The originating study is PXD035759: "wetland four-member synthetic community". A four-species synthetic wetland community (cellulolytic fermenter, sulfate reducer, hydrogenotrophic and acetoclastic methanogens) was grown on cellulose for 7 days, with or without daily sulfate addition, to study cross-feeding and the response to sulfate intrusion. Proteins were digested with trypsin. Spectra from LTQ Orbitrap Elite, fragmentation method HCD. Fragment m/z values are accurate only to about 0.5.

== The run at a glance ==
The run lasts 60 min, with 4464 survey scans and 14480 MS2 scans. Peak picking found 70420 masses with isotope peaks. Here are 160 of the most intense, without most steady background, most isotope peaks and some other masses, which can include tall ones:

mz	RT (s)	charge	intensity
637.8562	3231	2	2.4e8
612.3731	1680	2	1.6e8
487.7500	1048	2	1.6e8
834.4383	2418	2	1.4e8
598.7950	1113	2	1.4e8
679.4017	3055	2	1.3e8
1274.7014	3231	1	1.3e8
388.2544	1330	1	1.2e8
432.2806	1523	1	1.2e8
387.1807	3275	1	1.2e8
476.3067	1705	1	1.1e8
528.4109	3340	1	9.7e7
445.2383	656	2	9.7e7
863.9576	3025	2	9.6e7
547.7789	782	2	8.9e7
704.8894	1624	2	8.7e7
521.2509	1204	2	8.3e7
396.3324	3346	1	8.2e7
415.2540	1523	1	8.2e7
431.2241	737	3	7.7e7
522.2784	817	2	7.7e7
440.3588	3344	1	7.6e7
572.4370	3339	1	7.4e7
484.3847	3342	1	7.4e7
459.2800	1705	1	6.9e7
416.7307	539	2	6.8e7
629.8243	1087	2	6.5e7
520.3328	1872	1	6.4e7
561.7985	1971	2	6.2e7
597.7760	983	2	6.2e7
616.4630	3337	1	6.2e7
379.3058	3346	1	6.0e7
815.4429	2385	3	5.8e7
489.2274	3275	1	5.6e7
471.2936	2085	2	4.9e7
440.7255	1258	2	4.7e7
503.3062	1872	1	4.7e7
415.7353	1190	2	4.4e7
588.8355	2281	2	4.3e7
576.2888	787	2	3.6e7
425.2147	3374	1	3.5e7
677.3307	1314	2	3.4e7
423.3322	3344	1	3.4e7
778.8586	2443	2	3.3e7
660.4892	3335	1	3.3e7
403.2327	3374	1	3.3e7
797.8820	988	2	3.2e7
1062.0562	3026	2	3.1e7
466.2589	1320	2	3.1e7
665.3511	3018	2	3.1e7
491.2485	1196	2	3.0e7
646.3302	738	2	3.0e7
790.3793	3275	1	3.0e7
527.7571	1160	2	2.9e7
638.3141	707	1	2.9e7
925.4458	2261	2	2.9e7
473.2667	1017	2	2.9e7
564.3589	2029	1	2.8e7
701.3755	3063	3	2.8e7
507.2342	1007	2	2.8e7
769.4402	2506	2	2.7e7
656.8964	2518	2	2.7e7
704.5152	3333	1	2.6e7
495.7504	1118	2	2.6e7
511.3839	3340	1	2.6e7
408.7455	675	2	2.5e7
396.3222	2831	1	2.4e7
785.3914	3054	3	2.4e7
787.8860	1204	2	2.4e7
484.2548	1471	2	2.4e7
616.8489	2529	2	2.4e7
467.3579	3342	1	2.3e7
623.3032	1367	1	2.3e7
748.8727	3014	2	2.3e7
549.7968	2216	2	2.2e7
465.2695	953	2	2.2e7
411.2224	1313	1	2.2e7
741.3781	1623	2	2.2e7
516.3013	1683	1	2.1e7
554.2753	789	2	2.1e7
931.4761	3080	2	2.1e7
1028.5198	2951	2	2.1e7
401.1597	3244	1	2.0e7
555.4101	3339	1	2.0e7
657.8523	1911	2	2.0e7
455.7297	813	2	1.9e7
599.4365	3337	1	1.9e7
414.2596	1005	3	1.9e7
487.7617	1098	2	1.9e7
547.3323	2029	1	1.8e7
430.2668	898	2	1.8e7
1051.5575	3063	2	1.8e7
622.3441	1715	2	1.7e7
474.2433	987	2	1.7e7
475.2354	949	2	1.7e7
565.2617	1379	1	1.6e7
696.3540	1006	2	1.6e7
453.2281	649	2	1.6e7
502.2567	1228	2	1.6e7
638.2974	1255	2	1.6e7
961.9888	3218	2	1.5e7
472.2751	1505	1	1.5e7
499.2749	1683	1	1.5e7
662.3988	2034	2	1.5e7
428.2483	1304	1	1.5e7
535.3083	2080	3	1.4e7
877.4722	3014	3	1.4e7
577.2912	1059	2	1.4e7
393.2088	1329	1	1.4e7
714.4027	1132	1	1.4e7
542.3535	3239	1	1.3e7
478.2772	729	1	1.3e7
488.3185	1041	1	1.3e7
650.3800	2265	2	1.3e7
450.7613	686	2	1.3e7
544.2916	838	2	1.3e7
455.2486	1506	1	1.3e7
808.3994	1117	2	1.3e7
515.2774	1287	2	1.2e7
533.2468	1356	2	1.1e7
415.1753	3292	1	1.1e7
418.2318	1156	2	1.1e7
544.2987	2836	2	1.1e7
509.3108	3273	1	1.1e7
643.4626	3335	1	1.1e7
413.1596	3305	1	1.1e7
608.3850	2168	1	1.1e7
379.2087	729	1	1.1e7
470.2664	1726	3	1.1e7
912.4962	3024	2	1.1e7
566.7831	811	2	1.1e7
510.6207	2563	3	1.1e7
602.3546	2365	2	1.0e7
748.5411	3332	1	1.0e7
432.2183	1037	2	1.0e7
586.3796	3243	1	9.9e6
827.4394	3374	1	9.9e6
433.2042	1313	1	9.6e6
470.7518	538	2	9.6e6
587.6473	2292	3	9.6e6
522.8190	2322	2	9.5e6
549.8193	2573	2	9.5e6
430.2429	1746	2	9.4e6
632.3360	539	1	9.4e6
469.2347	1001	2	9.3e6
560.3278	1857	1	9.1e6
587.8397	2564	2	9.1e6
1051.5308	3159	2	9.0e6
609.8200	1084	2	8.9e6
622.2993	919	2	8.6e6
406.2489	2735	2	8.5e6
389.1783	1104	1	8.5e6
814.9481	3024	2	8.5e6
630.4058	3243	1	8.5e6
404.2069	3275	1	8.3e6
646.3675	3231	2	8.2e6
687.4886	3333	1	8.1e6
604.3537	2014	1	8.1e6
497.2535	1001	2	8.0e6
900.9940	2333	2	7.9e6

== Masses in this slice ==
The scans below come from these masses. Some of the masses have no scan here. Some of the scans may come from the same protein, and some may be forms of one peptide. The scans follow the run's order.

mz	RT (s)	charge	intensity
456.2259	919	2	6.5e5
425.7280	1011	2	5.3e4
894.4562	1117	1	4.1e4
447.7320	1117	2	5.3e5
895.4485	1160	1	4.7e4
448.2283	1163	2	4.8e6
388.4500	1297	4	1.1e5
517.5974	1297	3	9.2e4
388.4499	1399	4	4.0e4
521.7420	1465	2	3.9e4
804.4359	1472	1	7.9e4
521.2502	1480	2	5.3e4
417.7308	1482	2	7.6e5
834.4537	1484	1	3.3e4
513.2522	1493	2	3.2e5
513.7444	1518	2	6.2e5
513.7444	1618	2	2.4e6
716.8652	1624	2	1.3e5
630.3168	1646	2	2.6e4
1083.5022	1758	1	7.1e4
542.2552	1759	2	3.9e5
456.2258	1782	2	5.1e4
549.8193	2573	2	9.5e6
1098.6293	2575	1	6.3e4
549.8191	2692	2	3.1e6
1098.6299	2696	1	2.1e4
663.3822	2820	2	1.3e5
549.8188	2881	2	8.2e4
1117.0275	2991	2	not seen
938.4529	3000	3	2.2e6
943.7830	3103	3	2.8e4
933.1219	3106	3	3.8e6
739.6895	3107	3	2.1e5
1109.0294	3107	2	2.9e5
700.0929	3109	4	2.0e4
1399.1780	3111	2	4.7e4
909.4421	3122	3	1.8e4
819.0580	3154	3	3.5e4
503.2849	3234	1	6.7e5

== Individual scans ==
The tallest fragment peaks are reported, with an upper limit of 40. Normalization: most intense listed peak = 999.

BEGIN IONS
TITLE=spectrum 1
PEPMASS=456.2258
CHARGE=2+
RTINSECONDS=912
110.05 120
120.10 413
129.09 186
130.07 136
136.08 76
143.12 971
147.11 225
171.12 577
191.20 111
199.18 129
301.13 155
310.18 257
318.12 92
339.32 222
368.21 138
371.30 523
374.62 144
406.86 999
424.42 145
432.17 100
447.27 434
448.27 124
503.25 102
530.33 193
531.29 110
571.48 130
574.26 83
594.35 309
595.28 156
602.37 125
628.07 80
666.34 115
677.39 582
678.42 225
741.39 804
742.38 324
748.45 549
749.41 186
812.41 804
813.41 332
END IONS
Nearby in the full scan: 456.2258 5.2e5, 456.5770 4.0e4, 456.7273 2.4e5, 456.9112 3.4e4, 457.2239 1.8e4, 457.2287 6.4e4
Shortlist:
- VAFM[Oxidation]HYK | very high, 99%
Source protein: Transcription activator effector binding (Ccel_3263, B8I0Z6)
What each peak is: 110.05 is imm. H, 120.10 is imm. F, 129.09 is y1-H2O, 136.08 is imm. Y, 143.12 is a2, 147.11 is y1, 171.12 is b2, 310.18 is y2, 318.12 is b3, 371.30 is y5^2, 406.86 is y6^2, 574.26 is a5, 594.35 is y4, 595.28 is y4 13C, 602.37 is b5, 741.39 is y5, 742.38 is y5 13C, 812.41 is y6, 813.41 is y6 13C

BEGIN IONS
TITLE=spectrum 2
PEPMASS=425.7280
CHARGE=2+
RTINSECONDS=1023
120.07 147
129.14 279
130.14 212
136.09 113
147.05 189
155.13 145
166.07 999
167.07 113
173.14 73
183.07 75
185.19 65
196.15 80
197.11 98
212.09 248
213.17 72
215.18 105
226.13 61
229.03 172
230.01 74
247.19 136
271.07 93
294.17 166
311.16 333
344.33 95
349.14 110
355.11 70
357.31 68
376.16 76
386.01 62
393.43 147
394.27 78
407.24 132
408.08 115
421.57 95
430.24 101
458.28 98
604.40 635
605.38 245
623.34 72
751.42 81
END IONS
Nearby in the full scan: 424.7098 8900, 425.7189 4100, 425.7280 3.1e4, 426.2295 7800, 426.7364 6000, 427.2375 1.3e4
Shortlist:
- VM[Oxidation]PNVFK | very high, 99%
Source protein: Transcription activator effector binding (Ccel_3263, B8I0Z6)
What each peak is: 120.07 is imm. F, 129.14 is y1-H2O, 147.05 is y1, 229.03 is b2-H2O, 247.19 is b2, 294.17 is y2, 344.33 is b3, 393.43 is y3, 458.28 is b4, 604.40 is y5, 605.38 is y5 13C, 751.42 is y6

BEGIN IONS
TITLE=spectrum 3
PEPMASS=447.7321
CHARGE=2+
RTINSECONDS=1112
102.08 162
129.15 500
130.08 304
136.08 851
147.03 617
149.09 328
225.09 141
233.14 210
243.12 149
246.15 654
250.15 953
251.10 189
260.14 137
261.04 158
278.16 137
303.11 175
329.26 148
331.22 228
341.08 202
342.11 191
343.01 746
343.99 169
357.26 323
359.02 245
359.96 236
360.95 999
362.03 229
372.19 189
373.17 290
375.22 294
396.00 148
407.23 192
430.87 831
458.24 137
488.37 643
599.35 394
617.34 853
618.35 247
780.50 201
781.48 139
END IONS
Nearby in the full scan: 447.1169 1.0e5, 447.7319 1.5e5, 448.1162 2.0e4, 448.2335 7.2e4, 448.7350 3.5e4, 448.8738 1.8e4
Shortlist:
- NYEIEVK | very high, 99%
Source protein: Transcription activator effector binding (Ccel_3263, B8I0Z6)
What each peak is: 129.15 is y1-H2O, 136.08 is imm. Y, 147.03 is y1, 246.15 is y2, 250.15 is a2, 260.14 is b2-H2O, 261.04 is b2-NH3, 278.16 is b2, 375.22 is y3, 407.23 is b3, 488.37 is y4, 617.34 is y5, 618.35 is y5 13C, 780.50 is y6

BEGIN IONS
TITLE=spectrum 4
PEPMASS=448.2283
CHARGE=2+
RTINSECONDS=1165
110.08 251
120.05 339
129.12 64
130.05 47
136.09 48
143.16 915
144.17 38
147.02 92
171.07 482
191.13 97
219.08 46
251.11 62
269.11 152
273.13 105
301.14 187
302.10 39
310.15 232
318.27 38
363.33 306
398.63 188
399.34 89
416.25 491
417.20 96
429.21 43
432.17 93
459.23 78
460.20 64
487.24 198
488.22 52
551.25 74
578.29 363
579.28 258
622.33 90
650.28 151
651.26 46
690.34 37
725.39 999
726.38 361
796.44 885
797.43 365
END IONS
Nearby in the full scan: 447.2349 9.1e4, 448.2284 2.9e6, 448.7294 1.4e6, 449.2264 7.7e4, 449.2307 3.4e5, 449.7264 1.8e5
Compared with scan 1, this peptide measures about 16.00 Da lighter. The peaks in common include that scan's b2, b3, y1 and y2. Moved by the same mass, divided by the ion's charge: that scan's y4 to 578.29, y5 to 725.39, y5^2 to 363.33, y6 to 796.44, y6^2 to 398.63.
Shortlist:
- VAFMHYK | very high, 99%
Source protein: Transcription activator effector binding (Ccel_3263, B8I0Z6)
What each peak is: 110.08 is imm. H, 120.05 is imm. F, 129.12 is y1-H2O, 136.09 is imm. Y, 143.16 is a2, 147.02 is y1, 171.07 is b2, 301.14 is b3-NH3, 310.15 is y2, 318.27 is b3, 363.33 is y5^2, 398.63 is y6^2, 429.21 is y3-H2O, 578.29 is y4, 725.39 is y5, 726.38 is y5 13C, 796.44 is y6, 797.43 is y6 13C

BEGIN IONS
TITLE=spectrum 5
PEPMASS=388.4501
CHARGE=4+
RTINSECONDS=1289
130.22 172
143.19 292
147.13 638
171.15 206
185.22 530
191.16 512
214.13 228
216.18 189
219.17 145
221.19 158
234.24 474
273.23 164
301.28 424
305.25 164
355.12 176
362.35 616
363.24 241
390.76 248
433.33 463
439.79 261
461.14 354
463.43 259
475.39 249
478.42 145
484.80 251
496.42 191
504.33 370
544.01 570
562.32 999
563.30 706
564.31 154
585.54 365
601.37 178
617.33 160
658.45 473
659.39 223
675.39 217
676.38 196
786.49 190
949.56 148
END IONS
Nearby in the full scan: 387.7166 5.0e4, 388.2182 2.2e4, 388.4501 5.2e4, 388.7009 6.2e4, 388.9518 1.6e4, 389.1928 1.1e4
Compared with scan 1, the neutral mass is about 639.33 Da heavier. Shared peaks include scan 1's b2 and y1. Moved by the same mass: that scan's y2 to 949.56 (y10 here).
Shortlist:
- VAFM[Oxidation]HYKGPAAGASK | very high, 99%
Source protein: Transcription activator effector binding (Ccel_3263, B8I0Z6)
What each peak is: 130.22 is y1-NH3, 143.19 is a2, 147.13 is y1, 171.15 is b2, 216.18 is y2-H2O, 234.24 is y2, 301.28 is y7^2, 305.25 is y3, 362.35 is y4, 433.33 is y5, 461.14 is y13^3, 475.39 is y10^2, 484.80 is y14^3, 504.33 is y6, 544.01 is y11^2, 601.37 is y7, 617.33 is y12^2, 658.45 is y8, 786.49 is y9, 949.56 is y10

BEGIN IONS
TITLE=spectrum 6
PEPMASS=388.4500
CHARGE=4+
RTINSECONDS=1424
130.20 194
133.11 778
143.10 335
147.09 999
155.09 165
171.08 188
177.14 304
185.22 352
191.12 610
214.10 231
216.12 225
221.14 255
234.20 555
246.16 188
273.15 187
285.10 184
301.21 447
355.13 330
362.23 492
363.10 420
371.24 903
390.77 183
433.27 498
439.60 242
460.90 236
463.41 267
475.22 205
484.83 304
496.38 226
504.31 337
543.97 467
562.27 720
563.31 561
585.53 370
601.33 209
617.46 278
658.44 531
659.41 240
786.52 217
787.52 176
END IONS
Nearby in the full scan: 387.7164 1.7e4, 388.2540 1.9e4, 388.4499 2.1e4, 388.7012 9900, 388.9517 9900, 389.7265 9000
The same precursor as scan 5, but 2 min later. The peaks in common include that scan's y7^2, y8, y9, y10^2, y11^2, y12^2, y13^3 and y14^3.
Shortlist:
- VAFM[Oxidation]HYKGPAAGASK | very high, 99%
Source protein: Transcription activator effector binding (Ccel_3263, B8I0Z6)
What each peak is: 130.20 is y1-NH3, 143.10 is a2, 147.09 is y1, 171.08 is b2, 216.12 is y2-H2O, 234.20 is y2, 301.21 is y7^2, 362.23 is y4, 433.27 is y5, 460.90 is y13^3, 475.22 is y10^2, 484.83 is y14^3, 504.31 is y6, 543.97 is y11^2, 601.33 is y7, 617.46 is y12^2, 658.44 is y8, 786.52 is y9

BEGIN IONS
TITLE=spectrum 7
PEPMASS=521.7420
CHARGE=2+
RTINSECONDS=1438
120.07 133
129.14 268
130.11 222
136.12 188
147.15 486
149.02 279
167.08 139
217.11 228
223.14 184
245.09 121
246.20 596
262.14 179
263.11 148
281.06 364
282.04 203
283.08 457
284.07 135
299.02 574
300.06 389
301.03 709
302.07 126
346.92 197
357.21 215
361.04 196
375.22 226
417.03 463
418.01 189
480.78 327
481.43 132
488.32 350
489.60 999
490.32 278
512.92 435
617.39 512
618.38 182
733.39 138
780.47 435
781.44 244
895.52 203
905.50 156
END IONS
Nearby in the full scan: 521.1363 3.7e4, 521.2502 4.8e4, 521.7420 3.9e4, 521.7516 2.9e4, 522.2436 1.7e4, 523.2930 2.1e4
Compared with scan 3, the neutral mass is about 148.02 Da heavier. Recurring here: that scan's y1, y2, y3, y4, y5 and y6.
Shortlist:
- M[Oxidation]N[Deamidated]YEIEVK | very high, 98%
Source protein: Transcription activator effector binding (Ccel_3263, B8I0Z6)
What each peak is: 120.07 is a1, 129.14 is y1-H2O, 136.12 is imm. Y, 147.15 is y1, 245.09 is b2-H2O, 246.20 is y2, 263.11 is b2, 357.21 is y3-H2O, 375.22 is y3, 488.32 is y4, 512.92 is precursor-H2O^2, 617.39 is y5, 618.38 is y5 13C, 780.47 is y6, 781.44 is y6 13C, 895.52 is y7

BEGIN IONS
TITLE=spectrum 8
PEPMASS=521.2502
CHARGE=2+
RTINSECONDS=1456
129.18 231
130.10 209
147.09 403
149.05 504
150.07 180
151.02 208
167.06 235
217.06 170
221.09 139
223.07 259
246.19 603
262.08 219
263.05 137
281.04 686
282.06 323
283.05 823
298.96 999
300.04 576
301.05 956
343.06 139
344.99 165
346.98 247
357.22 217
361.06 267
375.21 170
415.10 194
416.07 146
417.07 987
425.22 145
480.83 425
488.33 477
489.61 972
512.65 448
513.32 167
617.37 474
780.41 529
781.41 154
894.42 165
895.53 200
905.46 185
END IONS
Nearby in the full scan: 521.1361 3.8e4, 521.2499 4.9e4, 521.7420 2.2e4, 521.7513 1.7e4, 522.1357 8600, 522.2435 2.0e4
Compared with scan 7, this peptide measures about 0.98 Da lighter. Recurring here: that scan's y1, y2, y3, y4, y5 and y6.
Shortlist:
- M[Oxidation]NYEIEVK | very high, 99%
Source protein: Transcription activator effector binding (Ccel_3263, B8I0Z6)
What each peak is: 129.18 is y1-H2O, 147.09 is y1, 246.19 is y2, 262.08 is b2, 357.22 is y3-H2O, 375.21 is y3, 425.22 is b3, 488.33 is y4, 617.37 is y5, 780.41 is y6, 781.41 is y6 13C, 894.42 is y7, 895.53 is b7

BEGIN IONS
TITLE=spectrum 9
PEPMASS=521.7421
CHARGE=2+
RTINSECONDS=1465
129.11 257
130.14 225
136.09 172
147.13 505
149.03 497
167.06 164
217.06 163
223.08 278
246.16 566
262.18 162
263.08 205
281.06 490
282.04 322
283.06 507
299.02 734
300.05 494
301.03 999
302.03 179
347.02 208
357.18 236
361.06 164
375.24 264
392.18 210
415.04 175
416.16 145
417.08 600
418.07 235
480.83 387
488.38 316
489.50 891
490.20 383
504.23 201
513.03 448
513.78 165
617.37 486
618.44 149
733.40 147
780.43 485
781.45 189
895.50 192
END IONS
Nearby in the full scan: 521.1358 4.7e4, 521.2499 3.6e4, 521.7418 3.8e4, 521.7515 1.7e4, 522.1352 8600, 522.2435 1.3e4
Same precursor as scan 7 and at about the same time. The peaks in common include scan 7's b2, y1, y2, y3, y4, y5, y6 and y7.
Shortlist:
- M[Oxidation]N[Deamidated]YEIEVK | very high, 99%
Source protein: Transcription activator effector binding (Ccel_3263, B8I0Z6)
What each peak is: 129.11 is y1-H2O, 136.09 is imm. Y, 147.13 is y1, 246.16 is y2, 263.08 is b2, 357.18 is y3-H2O, 375.24 is y3, 488.38 is y4, 513.03 is precursor-H2O^2, 617.37 is y5, 618.44 is y5 13C, 780.43 is y6, 781.45 is y6 13C, 895.50 is y7

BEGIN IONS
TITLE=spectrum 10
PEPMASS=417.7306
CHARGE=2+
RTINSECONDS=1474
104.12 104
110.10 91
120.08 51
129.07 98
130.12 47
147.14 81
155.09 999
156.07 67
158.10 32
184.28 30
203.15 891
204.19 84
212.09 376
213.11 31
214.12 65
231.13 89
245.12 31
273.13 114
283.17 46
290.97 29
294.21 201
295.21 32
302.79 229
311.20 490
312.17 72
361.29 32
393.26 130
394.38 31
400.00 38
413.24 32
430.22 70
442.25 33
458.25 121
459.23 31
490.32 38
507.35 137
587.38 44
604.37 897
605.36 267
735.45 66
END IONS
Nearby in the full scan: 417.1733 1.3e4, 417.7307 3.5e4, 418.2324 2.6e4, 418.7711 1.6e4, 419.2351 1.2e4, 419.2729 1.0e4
Relative to scan 2, this peptide measures about 15.99 Da lighter. Recurring here: scan 2's y1, y2, y3 and y5. Moved by the same mass: that scan's b2 to 231.13, b4 to 442.25, y6 to 735.45.
Shortlist:
- VMPNVFK | very high, 99%
Source protein: Transcription activator effector binding (Ccel_3263, B8I0Z6)
What each peak is: 104.12 is imm. M, 120.08 is imm. F, 129.07 is y1-H2O, 147.14 is y1, 203.15 is a2, 214.12 is b2-NH3, 231.13 is b2, 294.21 is y2, 302.79 is y5^2, 393.26 is y3, 394.38 is y3 13C, 442.25 is b4, 490.32 is y4-NH3, 507.35 is y4, 587.38 is y5-NH3, 604.37 is y5, 605.36 is y5 13C, 735.45 is y6

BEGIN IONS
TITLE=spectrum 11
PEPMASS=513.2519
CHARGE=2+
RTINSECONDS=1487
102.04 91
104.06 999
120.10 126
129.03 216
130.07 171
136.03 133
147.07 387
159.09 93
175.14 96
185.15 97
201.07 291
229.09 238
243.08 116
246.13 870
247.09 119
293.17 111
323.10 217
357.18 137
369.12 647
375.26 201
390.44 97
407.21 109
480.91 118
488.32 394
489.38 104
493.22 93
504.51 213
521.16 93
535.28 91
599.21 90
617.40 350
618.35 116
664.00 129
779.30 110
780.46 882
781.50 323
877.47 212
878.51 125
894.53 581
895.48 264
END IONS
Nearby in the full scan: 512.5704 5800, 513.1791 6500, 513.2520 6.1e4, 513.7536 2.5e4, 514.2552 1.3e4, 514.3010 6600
Relative to scan 8, this peptide measures about 16.00 Da lighter. The peaks in common include that scan's y1, y3, y4, y5, y6 and y7.
Shortlist:
- MNYEIEVK | very high, 99%
Source protein: Transcription activator effector binding (Ccel_3263, B8I0Z6)
What each peak is: 136.03 is imm. Y, 147.07 is y1, 229.09 is b2-NH3, 246.13 is b2 or y2, 357.18 is y3-H2O, 375.26 is y3, 488.32 is y4, 489.38 is y4 13C, 504.51 is precursor-H2O^2, 521.16 is b4-NH3, 617.40 is y5, 618.35 is y5 13C, 780.46 is y6, 781.50 is y6 13C, 877.47 is y7-NH3, 878.51 is y7-NH3 13C, 894.53 is y7, 895.48 is y7 13C

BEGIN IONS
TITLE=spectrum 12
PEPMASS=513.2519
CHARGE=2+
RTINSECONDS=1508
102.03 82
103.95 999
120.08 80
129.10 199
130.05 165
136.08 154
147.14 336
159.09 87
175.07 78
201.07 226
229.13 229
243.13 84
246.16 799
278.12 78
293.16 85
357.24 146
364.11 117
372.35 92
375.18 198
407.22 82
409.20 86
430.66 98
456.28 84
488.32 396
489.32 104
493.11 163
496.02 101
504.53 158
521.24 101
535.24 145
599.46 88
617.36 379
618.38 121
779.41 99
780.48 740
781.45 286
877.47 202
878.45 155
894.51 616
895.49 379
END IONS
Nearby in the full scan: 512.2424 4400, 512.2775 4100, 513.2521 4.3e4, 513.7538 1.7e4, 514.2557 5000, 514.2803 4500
Same precursor as scan 11 and at about the same time. Recurring here: that scan's y1, y3, y4, y5, y6 and y7.
Shortlist:
- MNYEIEVK | very high, 99%
Source protein: Transcription activator effector binding (Ccel_3263, B8I0Z6)
What each peak is: 129.10 is y1-H2O, 136.08 is imm. Y, 147.14 is y1, 229.13 is b2-NH3, 246.16 is y2 or b2, 357.24 is y3-H2O, 375.18 is y3, 409.20 is b3, 488.32 is y4, 489.32 is y4 13C, 504.53 is precursor-H2O^2, 521.24 is b4-NH3, 617.36 is y5, 618.38 is y5 13C, 780.48 is y6, 781.45 is y6 13C, 877.47 is y7-NH3, 894.51 is y7, 895.49 is y7 13C

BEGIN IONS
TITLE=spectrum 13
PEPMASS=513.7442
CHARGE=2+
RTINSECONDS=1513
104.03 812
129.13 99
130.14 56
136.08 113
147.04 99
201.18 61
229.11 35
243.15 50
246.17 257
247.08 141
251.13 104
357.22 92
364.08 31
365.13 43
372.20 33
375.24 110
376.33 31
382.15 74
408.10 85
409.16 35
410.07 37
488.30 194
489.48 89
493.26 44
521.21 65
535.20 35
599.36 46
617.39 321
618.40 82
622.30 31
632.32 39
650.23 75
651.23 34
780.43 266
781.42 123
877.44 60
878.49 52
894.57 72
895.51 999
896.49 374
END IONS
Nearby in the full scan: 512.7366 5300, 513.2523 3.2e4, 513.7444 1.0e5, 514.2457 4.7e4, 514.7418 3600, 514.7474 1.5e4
Relative to scan 11, the neutral mass is about 0.98 Da heavier. Shared peaks include that scan's y1, y3, y4, y5 and y6.
Shortlist:
- MN[Deamidated]YEIEVK | very high, 99%
Source protein: Transcription activator effector binding (Ccel_3263, B8I0Z6)
What each peak is: 129.13 is y1-H2O, 136.08 is imm. Y, 147.04 is y1, 229.11 is b2-H2O, 246.17 is y2, 247.08 is b2, 357.22 is y3-H2O, 375.24 is y3, 376.33 is y3 13C, 382.15 is a3, 410.07 is b3, 488.30 is y4, 521.21 is b4-H2O, 599.36 is y5-H2O, 617.39 is y5, 618.40 is y5 13C, 780.43 is y6, 877.44 is y7-H2O, 895.51 is y7, 896.49 is y7 13C

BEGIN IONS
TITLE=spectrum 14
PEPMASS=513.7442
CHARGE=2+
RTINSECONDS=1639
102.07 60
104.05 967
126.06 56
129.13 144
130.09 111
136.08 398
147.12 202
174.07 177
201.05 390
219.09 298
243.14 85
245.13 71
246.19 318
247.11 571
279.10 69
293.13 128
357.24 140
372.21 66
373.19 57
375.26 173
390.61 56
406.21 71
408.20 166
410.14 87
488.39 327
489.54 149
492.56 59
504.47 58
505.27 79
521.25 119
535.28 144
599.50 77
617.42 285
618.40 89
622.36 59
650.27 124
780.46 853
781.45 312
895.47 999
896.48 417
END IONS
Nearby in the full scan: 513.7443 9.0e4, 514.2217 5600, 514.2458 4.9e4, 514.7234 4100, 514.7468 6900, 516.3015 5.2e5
Same precursor as scan 13, but 2 min later. The peaks in common include that scan's b3, y1, y2, y3, y4, y5, y6 and y7.
Shortlist:
- MN[Deamidated]YEIEVK | very high, 99%
Source protein: Transcription activator effector binding (Ccel_3263, B8I0Z6)
What each peak is: 129.13 is y1-H2O, 136.08 is imm. Y, 147.12 is y1, 219.09 is a2, 246.19 is y2, 247.11 is b2, 357.24 is y3-H2O, 375.26 is y3, 390.61 is y6^2, 410.14 is b3, 488.39 is y4, 521.25 is b4-H2O, 599.50 is y5-H2O, 617.42 is y5, 618.40 is y5 13C, 780.46 is y6, 781.45 is y6 13C, 895.47 is y7, 896.48 is y7 13C

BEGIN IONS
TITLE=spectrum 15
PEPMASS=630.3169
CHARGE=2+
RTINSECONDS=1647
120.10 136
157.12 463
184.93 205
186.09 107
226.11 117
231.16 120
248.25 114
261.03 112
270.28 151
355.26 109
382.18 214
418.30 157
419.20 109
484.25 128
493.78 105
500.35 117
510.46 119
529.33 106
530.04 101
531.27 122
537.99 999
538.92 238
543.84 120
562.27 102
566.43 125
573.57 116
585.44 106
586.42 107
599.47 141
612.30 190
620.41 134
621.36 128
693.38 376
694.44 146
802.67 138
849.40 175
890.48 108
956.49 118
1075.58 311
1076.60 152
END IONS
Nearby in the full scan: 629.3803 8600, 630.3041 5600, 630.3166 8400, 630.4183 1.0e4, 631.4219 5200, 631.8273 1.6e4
Shortlist: no reliable match

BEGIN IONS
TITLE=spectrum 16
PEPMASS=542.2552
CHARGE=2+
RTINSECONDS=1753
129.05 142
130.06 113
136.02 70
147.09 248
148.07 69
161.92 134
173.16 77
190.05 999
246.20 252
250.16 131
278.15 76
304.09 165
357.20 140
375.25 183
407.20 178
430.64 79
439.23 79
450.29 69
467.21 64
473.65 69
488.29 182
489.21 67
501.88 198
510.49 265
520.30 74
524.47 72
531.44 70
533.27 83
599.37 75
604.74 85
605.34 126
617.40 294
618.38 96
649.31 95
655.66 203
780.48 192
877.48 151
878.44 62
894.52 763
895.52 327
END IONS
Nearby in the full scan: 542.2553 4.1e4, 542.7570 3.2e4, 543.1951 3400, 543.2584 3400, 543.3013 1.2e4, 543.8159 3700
Against scan 8, this peptide measures about 42.01 Da heavier. Shared peaks include scan 8's y1, y2, y3, y4, y5, y6 and y7. Shifted by that mass: that scan's b2 to 304.09, b3 to 467.21.
Shortlist:
- [Acetyl]-M[Oxidation]NYEIEVK | very high, 99%
Source protein: Transcription activator effector binding (Ccel_3263, B8I0Z6)
What each peak is: 129.05 is y1-H2O, 136.02 is imm. Y, 147.09 is y1, 190.05 is b1, 246.20 is y2, 304.09 is b2, 357.20 is y3-H2O, 375.25 is y3, 439.23 is a3, 450.29 is b3-NH3, 467.21 is b3, 488.29 is y4, 489.21 is y4 13C, 533.27 is precursor-H2O^2, 599.37 is y5-H2O, 617.40 is y5, 618.38 is y5 13C, 780.48 is y6, 877.48 is y7-NH3, 878.44 is y7-NH3 13C, 894.52 is y7, 895.52 is y7 13C

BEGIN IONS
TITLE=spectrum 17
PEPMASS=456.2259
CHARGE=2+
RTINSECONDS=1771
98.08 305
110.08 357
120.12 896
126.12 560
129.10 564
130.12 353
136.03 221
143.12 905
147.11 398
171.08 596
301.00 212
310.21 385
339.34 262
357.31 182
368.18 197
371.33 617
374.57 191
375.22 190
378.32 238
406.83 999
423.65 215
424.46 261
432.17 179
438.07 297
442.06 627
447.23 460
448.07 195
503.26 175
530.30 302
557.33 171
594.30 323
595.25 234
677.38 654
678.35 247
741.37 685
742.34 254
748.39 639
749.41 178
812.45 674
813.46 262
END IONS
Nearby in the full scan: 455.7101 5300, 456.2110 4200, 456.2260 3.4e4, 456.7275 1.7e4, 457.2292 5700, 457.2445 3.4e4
The same precursor as scan 1, but 14 min later. The peaks in common include that scan's b2, y1, y2, y4, y5, y5^2, y6 and y6^2.
Shortlist:
- VAFM[Oxidation]HYK | very high, 99%
Source protein: Transcription activator effector binding (Ccel_3263, B8I0Z6)
What each peak is: 110.08 is imm. H, 120.12 is imm. F, 129.10 is y1-H2O, 136.03 is imm. Y, 143.12 is a2, 147.11 is y1, 171.08 is b2, 310.21 is y2, 371.33 is y5^2, 406.83 is y6^2, 594.30 is y4, 741.37 is y5, 742.34 is y5 13C, 812.45 is y6, 813.46 is y6 13C

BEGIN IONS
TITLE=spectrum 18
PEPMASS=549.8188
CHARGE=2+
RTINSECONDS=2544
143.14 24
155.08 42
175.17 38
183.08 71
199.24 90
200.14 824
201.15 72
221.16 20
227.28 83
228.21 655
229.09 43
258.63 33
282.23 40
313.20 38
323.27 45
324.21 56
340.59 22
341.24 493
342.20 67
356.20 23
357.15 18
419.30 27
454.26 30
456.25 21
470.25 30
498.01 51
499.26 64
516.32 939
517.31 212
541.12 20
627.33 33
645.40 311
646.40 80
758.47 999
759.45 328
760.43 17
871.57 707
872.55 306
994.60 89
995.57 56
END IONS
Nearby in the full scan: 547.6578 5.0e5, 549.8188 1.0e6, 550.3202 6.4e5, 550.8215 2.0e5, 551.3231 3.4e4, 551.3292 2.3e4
Shortlist:
- NLILQ[Deamidated]PPFR | very high, 99%
Source protein: Transcription activator effector binding (Ccel_3263, B8I0Z6)
What each peak is: 175.17 is y1, 200.14 is a2, 228.21 is b2, 258.63 is y4^2, 313.20 is a3, 324.21 is b3-NH3, 341.24 is b3, 419.30 is y3, 454.26 is b4, 499.26 is y4-NH3, 516.32 is y4, 517.31 is y4 13C, 627.33 is y5-H2O, 645.40 is y5, 646.40 is y5 13C, 758.47 is y6, 759.45 is y6 13C, 871.57 is y7, 872.55 is y7 13C

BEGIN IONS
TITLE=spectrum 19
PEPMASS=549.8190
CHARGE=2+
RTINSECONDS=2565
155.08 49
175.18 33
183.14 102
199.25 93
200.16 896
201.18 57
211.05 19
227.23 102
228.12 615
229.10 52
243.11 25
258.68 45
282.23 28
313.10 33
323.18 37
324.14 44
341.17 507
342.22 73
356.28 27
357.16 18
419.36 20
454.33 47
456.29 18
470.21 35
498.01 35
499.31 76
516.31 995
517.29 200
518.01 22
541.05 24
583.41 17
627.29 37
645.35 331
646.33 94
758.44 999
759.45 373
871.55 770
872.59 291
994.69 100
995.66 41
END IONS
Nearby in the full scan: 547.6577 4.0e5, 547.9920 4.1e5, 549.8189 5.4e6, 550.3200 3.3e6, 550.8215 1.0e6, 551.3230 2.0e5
Same precursor as scan 18 and at about the same time. Shared peaks include scan 18's b4, y1, y3, y4, y4^2, y5, y6 and y7.
Shortlist:
- NLILQ[Deamidated]PPFR | very high, 99%
Source protein: Transcription activator effector binding (Ccel_3263, B8I0Z6)
What each peak is: 175.18 is y1, 200.16 is a2, 211.05 is b2-NH3, 228.12 is b2, 258.68 is y4^2, 313.10 is a3, 324.14 is b3-NH3, 341.17 is b3, 419.36 is y3, 454.33 is b4, 499.31 is y4-NH3, 516.31 is y4, 517.29 is y4 13C, 541.05 is precursor-H2O^2, 583.41 is b5, 627.29 is y5-H2O, 645.35 is y5, 646.33 is y5 13C, 758.44 is y6, 759.45 is y6 13C, 871.55 is y7, 872.59 is y7 13C

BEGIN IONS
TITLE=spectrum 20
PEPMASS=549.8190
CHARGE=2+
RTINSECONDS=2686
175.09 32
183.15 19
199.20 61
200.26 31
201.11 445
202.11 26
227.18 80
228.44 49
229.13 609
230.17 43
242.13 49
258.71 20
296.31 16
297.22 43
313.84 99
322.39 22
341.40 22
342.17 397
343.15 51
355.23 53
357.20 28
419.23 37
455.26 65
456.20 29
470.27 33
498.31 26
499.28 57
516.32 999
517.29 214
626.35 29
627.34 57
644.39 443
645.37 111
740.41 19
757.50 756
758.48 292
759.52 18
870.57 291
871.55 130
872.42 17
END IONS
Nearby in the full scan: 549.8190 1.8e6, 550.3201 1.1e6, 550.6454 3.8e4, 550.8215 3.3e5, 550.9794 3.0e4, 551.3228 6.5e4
Same precursor as scan 19, but 2 min later. A modification may sit on another residue here, which would move the fragments between the two sites. The peaks in common include that scan's y1, y3, y4 and y4^2.
Shortlist:
- N[Deamidated]LILQPPFR | very high, 98%
Source protein: Transcription activator effector binding (Ccel_3263, B8I0Z6)
What each peak is: 175.09 is y1, 201.11 is a2, 229.13 is b2, 258.71 is y4^2, 342.17 is b3, 419.23 is y3, 455.26 is b4, 498.31 is y4-H2O, 499.28 is y4-NH3, 516.32 is y4, 517.29 is y4 13C, 626.35 is y5-H2O, 627.34 is y5-NH3, 644.39 is y5, 645.37 is y5 13C, 740.41 is y6-NH3, 757.50 is y6, 758.48 is y6 13C, 870.57 is y7, 871.55 is y7 13C

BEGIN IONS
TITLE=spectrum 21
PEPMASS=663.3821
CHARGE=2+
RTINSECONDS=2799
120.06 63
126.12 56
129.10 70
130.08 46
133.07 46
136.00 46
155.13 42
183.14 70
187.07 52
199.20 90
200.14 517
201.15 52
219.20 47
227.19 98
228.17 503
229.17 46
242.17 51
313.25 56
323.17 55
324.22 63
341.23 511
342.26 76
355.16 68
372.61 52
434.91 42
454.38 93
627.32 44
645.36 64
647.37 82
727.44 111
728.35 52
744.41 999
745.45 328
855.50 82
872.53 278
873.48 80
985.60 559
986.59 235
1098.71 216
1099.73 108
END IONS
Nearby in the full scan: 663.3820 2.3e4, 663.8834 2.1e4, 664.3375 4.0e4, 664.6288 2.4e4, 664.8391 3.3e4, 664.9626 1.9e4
Compared with scan 19, the neutral mass is about 227.13 Da heavier. Recurring here: that scan's b2, b3 and b4. Moved by the same mass: that scan's y5 to 872.53 (y7 here), y6 to 985.60 (y8 here), y7 to 1098.71 (y9 here).
Shortlist:
- NLILQPPFREV | very high, 99%
Source protein: Transcription activator effector binding (Ccel_3263, B8I0Z6)
What each peak is: 120.06 is imm. F, 200.14 is a2, 228.17 is b2, 313.25 is a3, 323.17 is b3-H2O, 324.22 is b3-NH3, 341.23 is b3, 454.38 is b4, 647.37 is y5, 727.44 is y6-NH3, 728.35 is y6-NH3 13C, 744.41 is y6, 745.45 is y6 13C, 855.50 is y7-NH3, 872.53 is y7, 873.48 is y7 13C, 985.60 is y8, 986.59 is y8 13C, 1098.71 is y9, 1099.73 is y9 13C

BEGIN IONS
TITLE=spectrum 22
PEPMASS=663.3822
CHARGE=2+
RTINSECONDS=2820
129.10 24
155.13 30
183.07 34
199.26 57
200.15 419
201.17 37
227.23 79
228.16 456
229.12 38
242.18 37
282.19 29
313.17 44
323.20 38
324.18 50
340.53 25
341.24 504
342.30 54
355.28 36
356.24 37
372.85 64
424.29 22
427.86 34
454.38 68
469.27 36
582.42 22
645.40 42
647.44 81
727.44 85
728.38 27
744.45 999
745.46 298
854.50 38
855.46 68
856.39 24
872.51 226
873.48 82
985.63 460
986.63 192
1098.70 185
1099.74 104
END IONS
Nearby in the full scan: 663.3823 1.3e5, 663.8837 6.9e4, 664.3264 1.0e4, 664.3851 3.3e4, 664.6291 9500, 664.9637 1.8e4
The same precursor as scan 21 and at about the same time. Shared peaks include scan 21's b2, b3, b4, y5, y6, y7, y8 and y9.
Shortlist:
- NLILQPPFREV | very high, 99%
Source protein: Transcription activator effector binding (Ccel_3263, B8I0Z6)
What each peak is: 200.15 is a2, 228.16 is b2, 313.17 is a3, 323.20 is b3-H2O, 341.24 is b3, 372.85 is y6^2, 427.86 is y7-H2O^2, 454.38 is b4, 582.42 is b5, 647.44 is y5, 727.44 is y6-NH3, 728.38 is y6-NH3 13C, 744.45 is y6, 745.46 is y6 13C, 854.50 is y7-H2O, 855.46 is y7-NH3, 856.39 is y7-NH3 13C, 872.51 is y7, 873.48 is y7 13C, 985.63 is y8, 986.63 is y8 13C, 1098.70 is y9, 1099.74 is y9 13C

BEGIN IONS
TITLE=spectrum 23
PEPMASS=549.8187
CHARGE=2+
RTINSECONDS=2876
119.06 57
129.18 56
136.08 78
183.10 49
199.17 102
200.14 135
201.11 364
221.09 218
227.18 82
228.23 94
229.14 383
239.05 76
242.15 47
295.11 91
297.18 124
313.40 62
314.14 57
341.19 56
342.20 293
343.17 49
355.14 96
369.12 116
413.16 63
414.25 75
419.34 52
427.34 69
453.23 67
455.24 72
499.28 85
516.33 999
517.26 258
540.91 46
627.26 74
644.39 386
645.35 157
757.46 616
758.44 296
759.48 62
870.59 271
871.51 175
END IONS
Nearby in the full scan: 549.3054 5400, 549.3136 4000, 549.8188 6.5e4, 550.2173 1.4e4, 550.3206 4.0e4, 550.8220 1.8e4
The same precursor as scan 20, but 3 min later. Recurring here: that scan's b2, b3, b4, y3, y4, y5, y6 and y7.
Shortlist:
- N[Deamidated]LILQPPFR | very high, 98%
Source protein: Transcription activator effector binding (Ccel_3263, B8I0Z6)
What each peak is: 201.11 is a2, 229.14 is b2, 314.14 is a3, 342.20 is b3, 419.34 is y3, 427.34 is a4, 455.24 is b4, 499.28 is y4-NH3, 516.33 is y4, 517.26 is y4 13C, 540.91 is precursor-H2O^2, 627.26 is y5-NH3, 644.39 is y5, 645.35 is y5 13C, 757.46 is y6, 758.44 is y6 13C, 870.59 is y7, 871.51 is y7 13C

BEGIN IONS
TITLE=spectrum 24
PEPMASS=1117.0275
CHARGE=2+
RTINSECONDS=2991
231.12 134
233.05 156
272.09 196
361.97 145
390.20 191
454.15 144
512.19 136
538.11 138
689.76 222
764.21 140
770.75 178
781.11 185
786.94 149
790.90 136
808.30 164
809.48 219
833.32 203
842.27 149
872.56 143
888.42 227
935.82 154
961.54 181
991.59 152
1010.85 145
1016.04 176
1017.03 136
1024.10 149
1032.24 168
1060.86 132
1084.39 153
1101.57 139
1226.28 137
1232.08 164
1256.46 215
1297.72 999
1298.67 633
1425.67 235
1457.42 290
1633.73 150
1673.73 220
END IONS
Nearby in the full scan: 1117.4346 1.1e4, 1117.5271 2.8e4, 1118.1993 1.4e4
Shortlist:
- IGPYETM[Oxidation]QPVYEAIESYAR | high, 90%
Source protein: Transcription activator effector binding (Ccel_3263, B8I0Z6)
What each peak is: 786.94 is y13^2, 808.30 is b7, 809.48 is y7, 1032.24 is y17^2, 1084.39 is y9-NH3, 1101.57 is y9, 1297.72 is y11, 1298.67 is y11 13C, 1425.67 is y12, 1673.73 is y14

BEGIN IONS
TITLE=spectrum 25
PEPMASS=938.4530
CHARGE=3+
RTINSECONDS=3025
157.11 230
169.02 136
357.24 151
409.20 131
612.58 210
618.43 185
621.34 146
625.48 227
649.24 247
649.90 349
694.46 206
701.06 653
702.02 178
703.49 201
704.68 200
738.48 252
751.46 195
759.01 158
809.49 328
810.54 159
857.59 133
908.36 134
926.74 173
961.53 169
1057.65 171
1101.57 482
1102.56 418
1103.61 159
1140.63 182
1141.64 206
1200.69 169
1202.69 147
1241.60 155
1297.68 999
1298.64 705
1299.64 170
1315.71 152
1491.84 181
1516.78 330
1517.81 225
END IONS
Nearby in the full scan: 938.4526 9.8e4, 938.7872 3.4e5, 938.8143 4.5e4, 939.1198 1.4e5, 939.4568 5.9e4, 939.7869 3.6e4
Compared with scan 24, this peptide measures about 580.30 Da heavier. Recurring here: that scan's y7, y9 and y11.
Shortlist:
- AISATHIGPYETM[Oxidation]QPVYEAIESYAR | high, 90%
Source protein: Transcription activator effector binding (Ccel_3263, B8I0Z6)
What each peak is: 157.11 is a2 or y1-H2O, 409.20 is y3, 612.58 is b12-H2O^2, 621.34 is b12^2, 625.48 is y5, 694.46 is b7, 738.48 is y6, 751.46 is b8, 759.01 is b14^2, 809.49 is y7, 810.54 is y7 13C, 1101.57 is y9, 1102.56 is y9 13C, 1140.63 is b11, 1200.69 is y10, 1241.60 is b12, 1297.68 is y11, 1298.64 is y11 13C, 1516.78 is b14, 1517.81 is b14 13C

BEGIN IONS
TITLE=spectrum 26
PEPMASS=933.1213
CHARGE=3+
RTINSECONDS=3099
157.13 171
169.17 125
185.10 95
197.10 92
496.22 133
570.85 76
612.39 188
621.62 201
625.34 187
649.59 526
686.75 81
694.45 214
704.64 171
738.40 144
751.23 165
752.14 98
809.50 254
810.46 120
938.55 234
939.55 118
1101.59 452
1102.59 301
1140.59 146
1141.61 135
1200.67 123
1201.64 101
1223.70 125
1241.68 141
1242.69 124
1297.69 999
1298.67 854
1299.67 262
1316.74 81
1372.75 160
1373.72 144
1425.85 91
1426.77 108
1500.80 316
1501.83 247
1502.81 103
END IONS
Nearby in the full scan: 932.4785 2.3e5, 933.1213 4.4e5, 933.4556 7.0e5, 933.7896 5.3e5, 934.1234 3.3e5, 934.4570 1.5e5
Compared with scan 25, this peptide measures about 16.00 Da lighter. The peaks in common include scan 25's b12, b12^2, y5, y6, y7, y9, y10 and y11. Shifted by that mass, divided by the ion's charge: that scan's b14 to 1500.80, b14^2 to 751.23.
Shortlist:
- AISATHIGPYETMQPVYEAIESYAR | very high, 99%
Source protein: Transcription activator effector binding (Ccel_3263, B8I0Z6)
What each peak is: 157.13 is y1-H2O or a2, 185.10 is b2, 496.22 is y4, 570.85 is b11^2, 612.39 is b12-H2O^2, 621.62 is b12^2, 625.34 is y5, 649.59 is y11^2, 686.75 is b13^2, 694.45 is b7, 704.64 is y12-H2O^2, 738.40 is y6, 751.23 is b14^2, 809.50 is y7, 810.46 is y7 13C, 938.55 is y8, 939.55 is y8 13C, 1101.59 is y9, 1102.59 is y9 13C, 1140.59 is b11, 1200.67 is y10, 1201.64 is y10 13C, 1223.70 is b12-H2O, 1241.68 is b12, 1242.69 is b12 13C, 1297.69 is y11, 1298.67 is y11 13C, 1372.75 is b13, 1373.72 is b13 13C, 1425.85 is y12, 1500.80 is b14, 1501.83 is b14 13C

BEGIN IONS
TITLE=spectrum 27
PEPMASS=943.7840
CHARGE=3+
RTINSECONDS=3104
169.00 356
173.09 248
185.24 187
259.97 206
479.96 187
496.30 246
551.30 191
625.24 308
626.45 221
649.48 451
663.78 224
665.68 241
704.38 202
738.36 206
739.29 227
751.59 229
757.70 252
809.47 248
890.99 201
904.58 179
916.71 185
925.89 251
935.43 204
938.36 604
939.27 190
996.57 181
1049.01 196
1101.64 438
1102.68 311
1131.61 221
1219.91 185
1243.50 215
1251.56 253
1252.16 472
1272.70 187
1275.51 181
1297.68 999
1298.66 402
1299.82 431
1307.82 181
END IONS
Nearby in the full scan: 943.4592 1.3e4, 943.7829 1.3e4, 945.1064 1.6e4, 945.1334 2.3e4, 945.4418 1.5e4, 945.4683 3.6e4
Shortlist:
- AISATHIGPYETM[Dioxidation]QPVYEAIESYAR | very low, 35%
Source protein: Transcription activator effector binding (Ccel_3263, B8I0Z6), if the peptide is right
What each peak is: 185.24 is b2, 496.30 is y4, 551.30 is y9^2, 625.24 is y5, 649.48 is y11^2, 704.38 is y12-H2O^2, 738.36 is y6, 751.59 is b8, 809.47 is y7, 938.36 is y8, 939.27 is y8 13C, 1101.64 is y9, 1102.68 is y9 13C, 1297.68 is y11, 1298.66 is y11 13C

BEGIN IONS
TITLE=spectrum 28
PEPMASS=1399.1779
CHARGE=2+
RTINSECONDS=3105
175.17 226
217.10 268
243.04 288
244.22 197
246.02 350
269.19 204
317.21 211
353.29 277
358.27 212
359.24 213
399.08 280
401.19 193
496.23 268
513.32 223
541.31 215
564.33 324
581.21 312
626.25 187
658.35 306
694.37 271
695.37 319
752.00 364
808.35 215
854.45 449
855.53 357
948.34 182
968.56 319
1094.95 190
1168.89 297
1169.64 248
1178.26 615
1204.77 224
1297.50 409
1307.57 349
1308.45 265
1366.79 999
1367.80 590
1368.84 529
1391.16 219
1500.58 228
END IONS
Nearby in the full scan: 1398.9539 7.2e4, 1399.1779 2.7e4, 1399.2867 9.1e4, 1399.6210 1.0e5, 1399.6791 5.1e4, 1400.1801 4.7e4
Same neutral mass as scan 26, at another charge and at about the same time. The peaks in common include that scan's b7, b14, y4 and y11.
Shortlist:
- AISATHIGPYETMQPVYEAIESYAR | high, 90%
Source protein: Transcription activator effector binding (Ccel_3263, B8I0Z6)
What each peak is: 175.17 is y1, 246.02 is y2, 496.23 is y4, 581.21 is b6, 694.37 is b7, 1297.50 is y11, 1307.57 is y23^2, 1500.58 is b14

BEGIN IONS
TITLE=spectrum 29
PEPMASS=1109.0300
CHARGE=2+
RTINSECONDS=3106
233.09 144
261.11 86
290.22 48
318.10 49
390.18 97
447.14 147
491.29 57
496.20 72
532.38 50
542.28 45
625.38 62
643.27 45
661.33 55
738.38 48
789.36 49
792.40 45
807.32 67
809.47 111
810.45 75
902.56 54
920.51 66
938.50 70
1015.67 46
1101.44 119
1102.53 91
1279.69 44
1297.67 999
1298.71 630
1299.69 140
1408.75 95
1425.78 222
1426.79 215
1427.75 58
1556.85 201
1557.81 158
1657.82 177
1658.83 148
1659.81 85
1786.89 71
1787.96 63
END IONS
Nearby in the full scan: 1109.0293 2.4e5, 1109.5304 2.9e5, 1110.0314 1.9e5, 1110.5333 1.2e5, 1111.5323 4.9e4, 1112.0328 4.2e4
Compared with scan 24, the neutral mass is about 15.99 Da lighter. Shared peaks include scan 24's y7, y9, y11 and y12. Shifted by that mass: that scan's y14 to 1657.82.
Shortlist:
- IGPYETMQPVYEAIESYAR | very high, 99%
Source protein: Transcription activator effector binding (Ccel_3263, B8I0Z6)
What each peak is: 496.20 is y4, 532.38 is a5, 542.28 is b5-H2O, 625.38 is y5, 643.27 is b6-H2O, 661.33 is b6, 738.38 is y6, 809.47 is y7, 902.56 is b8-H2O, 938.50 is y8, 1101.44 is y9, 1102.53 is y9 13C, 1297.67 is y11, 1298.71 is y11 13C, 1408.75 is b12 or y12-NH3, 1425.78 is y12, 1426.79 is y12 13C, 1556.85 is y13, 1557.81 is y13 13C, 1657.82 is y14, 1658.83 is y14 13C, 1786.89 is y15, 1787.96 is y15 13C

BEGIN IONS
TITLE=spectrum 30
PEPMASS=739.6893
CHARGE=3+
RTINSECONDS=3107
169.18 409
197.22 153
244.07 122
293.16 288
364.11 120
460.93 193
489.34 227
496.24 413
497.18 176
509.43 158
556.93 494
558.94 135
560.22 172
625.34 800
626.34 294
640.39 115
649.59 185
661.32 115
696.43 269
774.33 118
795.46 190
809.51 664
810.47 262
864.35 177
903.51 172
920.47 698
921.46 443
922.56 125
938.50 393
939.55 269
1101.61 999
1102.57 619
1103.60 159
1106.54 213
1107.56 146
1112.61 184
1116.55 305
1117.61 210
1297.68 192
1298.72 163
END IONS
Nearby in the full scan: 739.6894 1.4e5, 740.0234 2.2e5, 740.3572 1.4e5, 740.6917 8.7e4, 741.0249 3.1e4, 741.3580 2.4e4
Same neutral mass as scan 29, at another charge and at about the same time. The peaks in common include that scan's b6, y4, y5, y7, y8, y9 and y11.
Shortlist:
- IGPYETMQPVYEAIESYAR | high, 90%
Source protein: Transcription activator effector binding (Ccel_3263, B8I0Z6)
What each peak is: 460.93 is b8^2 or y8-H2O^2, 496.24 is y4, 497.18 is y4 13C, 509.43 is b9^2, 558.94 is b10^2, 560.22 is b5, 625.34 is y5, 626.34 is y5 13C, 640.39 is b11^2 or y11-H2O^2, 649.59 is y11^2, 661.32 is b6, 774.33 is b7-H2O, 809.51 is y7, 810.47 is y7 13C, 903.51 is b8-NH3, 920.47 is b8, 921.46 is b8 13C, 938.50 is y8, 939.55 is y8 13C, 1101.61 is y9, 1102.57 is y9 13C, 1116.55 is b10, 1117.61 is b10 13C, 1297.68 is y11, 1298.72 is y11 13C

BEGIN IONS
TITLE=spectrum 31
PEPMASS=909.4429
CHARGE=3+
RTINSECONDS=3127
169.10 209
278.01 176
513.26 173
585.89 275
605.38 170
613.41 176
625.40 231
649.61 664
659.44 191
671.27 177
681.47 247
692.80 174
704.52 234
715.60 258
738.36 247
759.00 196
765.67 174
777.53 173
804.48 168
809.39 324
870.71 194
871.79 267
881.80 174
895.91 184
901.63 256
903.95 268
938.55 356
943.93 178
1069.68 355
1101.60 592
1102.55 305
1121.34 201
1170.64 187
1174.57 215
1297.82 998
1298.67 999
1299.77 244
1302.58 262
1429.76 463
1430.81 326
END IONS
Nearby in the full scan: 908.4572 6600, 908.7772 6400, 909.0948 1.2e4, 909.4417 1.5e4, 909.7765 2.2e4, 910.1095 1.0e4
Compared with scan 26, this peptide measures about 71.04 Da lighter. The peaks in common include that scan's y5, y6, y7, y8, y9, y11 and y11^2. Shifted by that mass, divided by the ion's charge: scan 26's b11 to 1069.68 (b10 here), b12 to 1170.64 (b11 here), b12^2 to 585.89 (b11^2 here), b14 to 1429.76 (b13 here), b14^2 to 715.60 (b13^2 here).
Shortlist:
- ISATHIGPYETMQPVYEAIESYAR | high, 90%
Source protein: Transcription activator effector binding (Ccel_3263, B8I0Z6)
What each peak is: 585.89 is b11^2, 605.38 is b6-H2O, 625.40 is y5, 649.61 is y11^2, 704.52 is y12-H2O^2, 715.60 is b13^2, 738.36 is y6, 777.53 is b8, 804.48 is b15-H2O^2, 809.39 is y7, 871.79 is y23^3, 938.55 is y8, 1069.68 is b10, 1101.60 is y9, 1102.55 is y9 13C, 1170.64 is b11, 1297.82 is y11, 1429.76 is b13, 1430.81 is b13 13C

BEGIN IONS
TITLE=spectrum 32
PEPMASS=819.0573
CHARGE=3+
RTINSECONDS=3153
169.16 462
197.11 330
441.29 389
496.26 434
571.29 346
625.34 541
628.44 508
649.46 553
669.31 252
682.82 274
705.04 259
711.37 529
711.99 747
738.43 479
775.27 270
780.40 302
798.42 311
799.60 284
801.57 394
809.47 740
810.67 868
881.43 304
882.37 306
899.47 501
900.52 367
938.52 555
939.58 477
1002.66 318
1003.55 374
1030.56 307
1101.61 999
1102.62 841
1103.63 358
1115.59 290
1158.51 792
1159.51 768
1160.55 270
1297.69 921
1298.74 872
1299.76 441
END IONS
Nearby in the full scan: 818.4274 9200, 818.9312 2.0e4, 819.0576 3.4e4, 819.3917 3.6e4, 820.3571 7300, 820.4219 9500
Against scan 30, this peptide measures about 238.10 Da heavier. Shared peaks include that scan's y4, y5, y7, y8, y9, y11 and y11^2. Moved by the same mass, divided by the ion's charge: scan 30's b5 to 798.42 (b7 here), b6 to 899.47 (b8 here), b8 to 1158.51 (b10 here), b9^2 to 628.44 (b11^2 here).
Shortlist:
- THIGPYETMQPVYEAIESYAR | very high, 98%
Source protein: Transcription activator effector binding (Ccel_3263, B8I0Z6)
What each peak is: 496.26 is y4, 625.34 is y5, 628.44 is b11^2, 649.46 is y11^2, 669.31 is b6, 705.04 is y12-NH3^2, 738.43 is y6, 780.40 is b7-H2O, 798.42 is b7, 809.47 is y7, 881.43 is b8-H2O, 899.47 is b8, 900.52 is b8 13C, 938.52 is y8, 1030.56 is b9, 1101.61 is y9, 1102.62 is y9 13C, 1158.51 is b10, 1297.69 is y11, 1298.74 is y11 13C

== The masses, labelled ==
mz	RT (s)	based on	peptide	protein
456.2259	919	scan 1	VAFM[Oxidation]HYK	Transcription activator effector binding (B8I0Z6)
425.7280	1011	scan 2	VM[Oxidation]PNVFK	Transcription activator effector binding (B8I0Z6)
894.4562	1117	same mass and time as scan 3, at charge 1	NYEIEVK	Transcription activator effector binding (B8I0Z6)
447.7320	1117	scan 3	NYEIEVK	Transcription activator effector binding (B8I0Z6)
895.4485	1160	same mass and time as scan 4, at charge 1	VAFMHYK	Transcription activator effector binding (B8I0Z6)
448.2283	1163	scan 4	VAFMHYK	Transcription activator effector binding (B8I0Z6)
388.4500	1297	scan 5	VAFM[Oxidation]HYKGPAAGASK	Transcription activator effector binding (B8I0Z6)
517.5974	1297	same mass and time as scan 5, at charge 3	VAFM[Oxidation]HYKGPAAGASK	Transcription activator effector binding (B8I0Z6)
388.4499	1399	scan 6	VAFM[Oxidation]HYKGPAAGASK	Transcription activator effector binding (B8I0Z6)
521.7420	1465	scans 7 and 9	M[Oxidation]N[Deamidated]YEIEVK	Transcription activator effector binding (B8I0Z6)
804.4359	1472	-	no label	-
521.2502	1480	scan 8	M[Oxidation]NYEIEVK	Transcription activator effector binding (B8I0Z6)
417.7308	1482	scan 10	VMPNVFK	Transcription activator effector binding (B8I0Z6)
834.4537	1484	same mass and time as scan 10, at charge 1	VMPNVFK	Transcription activator effector binding (B8I0Z6)
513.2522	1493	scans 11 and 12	MNYEIEVK	Transcription activator effector binding (B8I0Z6)
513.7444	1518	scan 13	MN[Deamidated]YEIEVK	Transcription activator effector binding (B8I0Z6)
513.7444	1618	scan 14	MN[Deamidated]YEIEVK	Transcription activator effector binding (B8I0Z6)
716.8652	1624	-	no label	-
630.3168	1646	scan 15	no label	-
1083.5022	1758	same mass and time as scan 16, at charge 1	[Acetyl]-M[Oxidation]NYEIEVK	Transcription activator effector binding (B8I0Z6)
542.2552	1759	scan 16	[Acetyl]-M[Oxidation]NYEIEVK	Transcription activator effector binding (B8I0Z6)
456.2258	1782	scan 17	VAFM[Oxidation]HYK	Transcription activator effector binding (B8I0Z6)
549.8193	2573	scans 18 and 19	NLILQ[Deamidated]PPFR	Transcription activator effector binding (B8I0Z6)
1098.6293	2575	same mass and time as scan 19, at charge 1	NLILQ[Deamidated]PPFR	Transcription activator effector binding (B8I0Z6)
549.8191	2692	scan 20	N[Deamidated]LILQPPFR	Transcription activator effector binding (B8I0Z6)
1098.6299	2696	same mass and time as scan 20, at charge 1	N[Deamidated]LILQPPFR	Transcription activator effector binding (B8I0Z6)
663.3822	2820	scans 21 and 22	NLILQPPFREV	Transcription activator effector binding (B8I0Z6)
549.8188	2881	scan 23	N[Deamidated]LILQPPFR	Transcription activator effector binding (B8I0Z6)
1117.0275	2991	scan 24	IGPYETM[Oxidation]QPVYEAIESYAR	Transcription activator effector binding (B8I0Z6)
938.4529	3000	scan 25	AISATHIGPYETM[Oxidation]QPVYEAIESYAR	Transcription activator effector binding (B8I0Z6)
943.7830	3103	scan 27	AISATHIGPYETM[Dioxidation]QPVYEAIESYAR (only a guess)	Transcription activator effector binding (B8I0Z6), if the peptide is right
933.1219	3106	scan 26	AISATHIGPYETMQPVYEAIESYAR	Transcription activator effector binding (B8I0Z6)
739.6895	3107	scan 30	IGPYETMQPVYEAIESYAR	Transcription activator effector binding (B8I0Z6)
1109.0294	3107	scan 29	IGPYETMQPVYEAIESYAR	Transcription activator effector binding (B8I0Z6)
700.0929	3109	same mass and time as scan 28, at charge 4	AISATHIGPYETMQPVYEAIESYAR	Transcription activator effector binding (B8I0Z6)
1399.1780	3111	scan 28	AISATHIGPYETMQPVYEAIESYAR	Transcription activator effector binding (B8I0Z6)
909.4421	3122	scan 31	ISATHIGPYETMQPVYEAIESYAR	Transcription activator effector binding (B8I0Z6)
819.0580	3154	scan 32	THIGPYETMQPVYEAIESYAR	Transcription activator effector binding (B8I0Z6)
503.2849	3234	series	likely a PEG-type polymer or detergent, one of a series 44.026 Da apart in neutral mass	-

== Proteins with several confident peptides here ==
- Scans 1, 2, 3, 4, 5, 6, 7, 8, 9, 10, 11, 12, 13, 14, 16, 17, 18, 19, 20, 21, 22, 23, 24, 25, 26, 28, 29, 30, 31 and 32: 11 peptides of Transcription activator effector binding (Ccel_3263, B8I0Z6). These scans cover residues 1-8, 15-36, 87-111 and 114-124 of its 151 residues. Scan 27 may belong here too.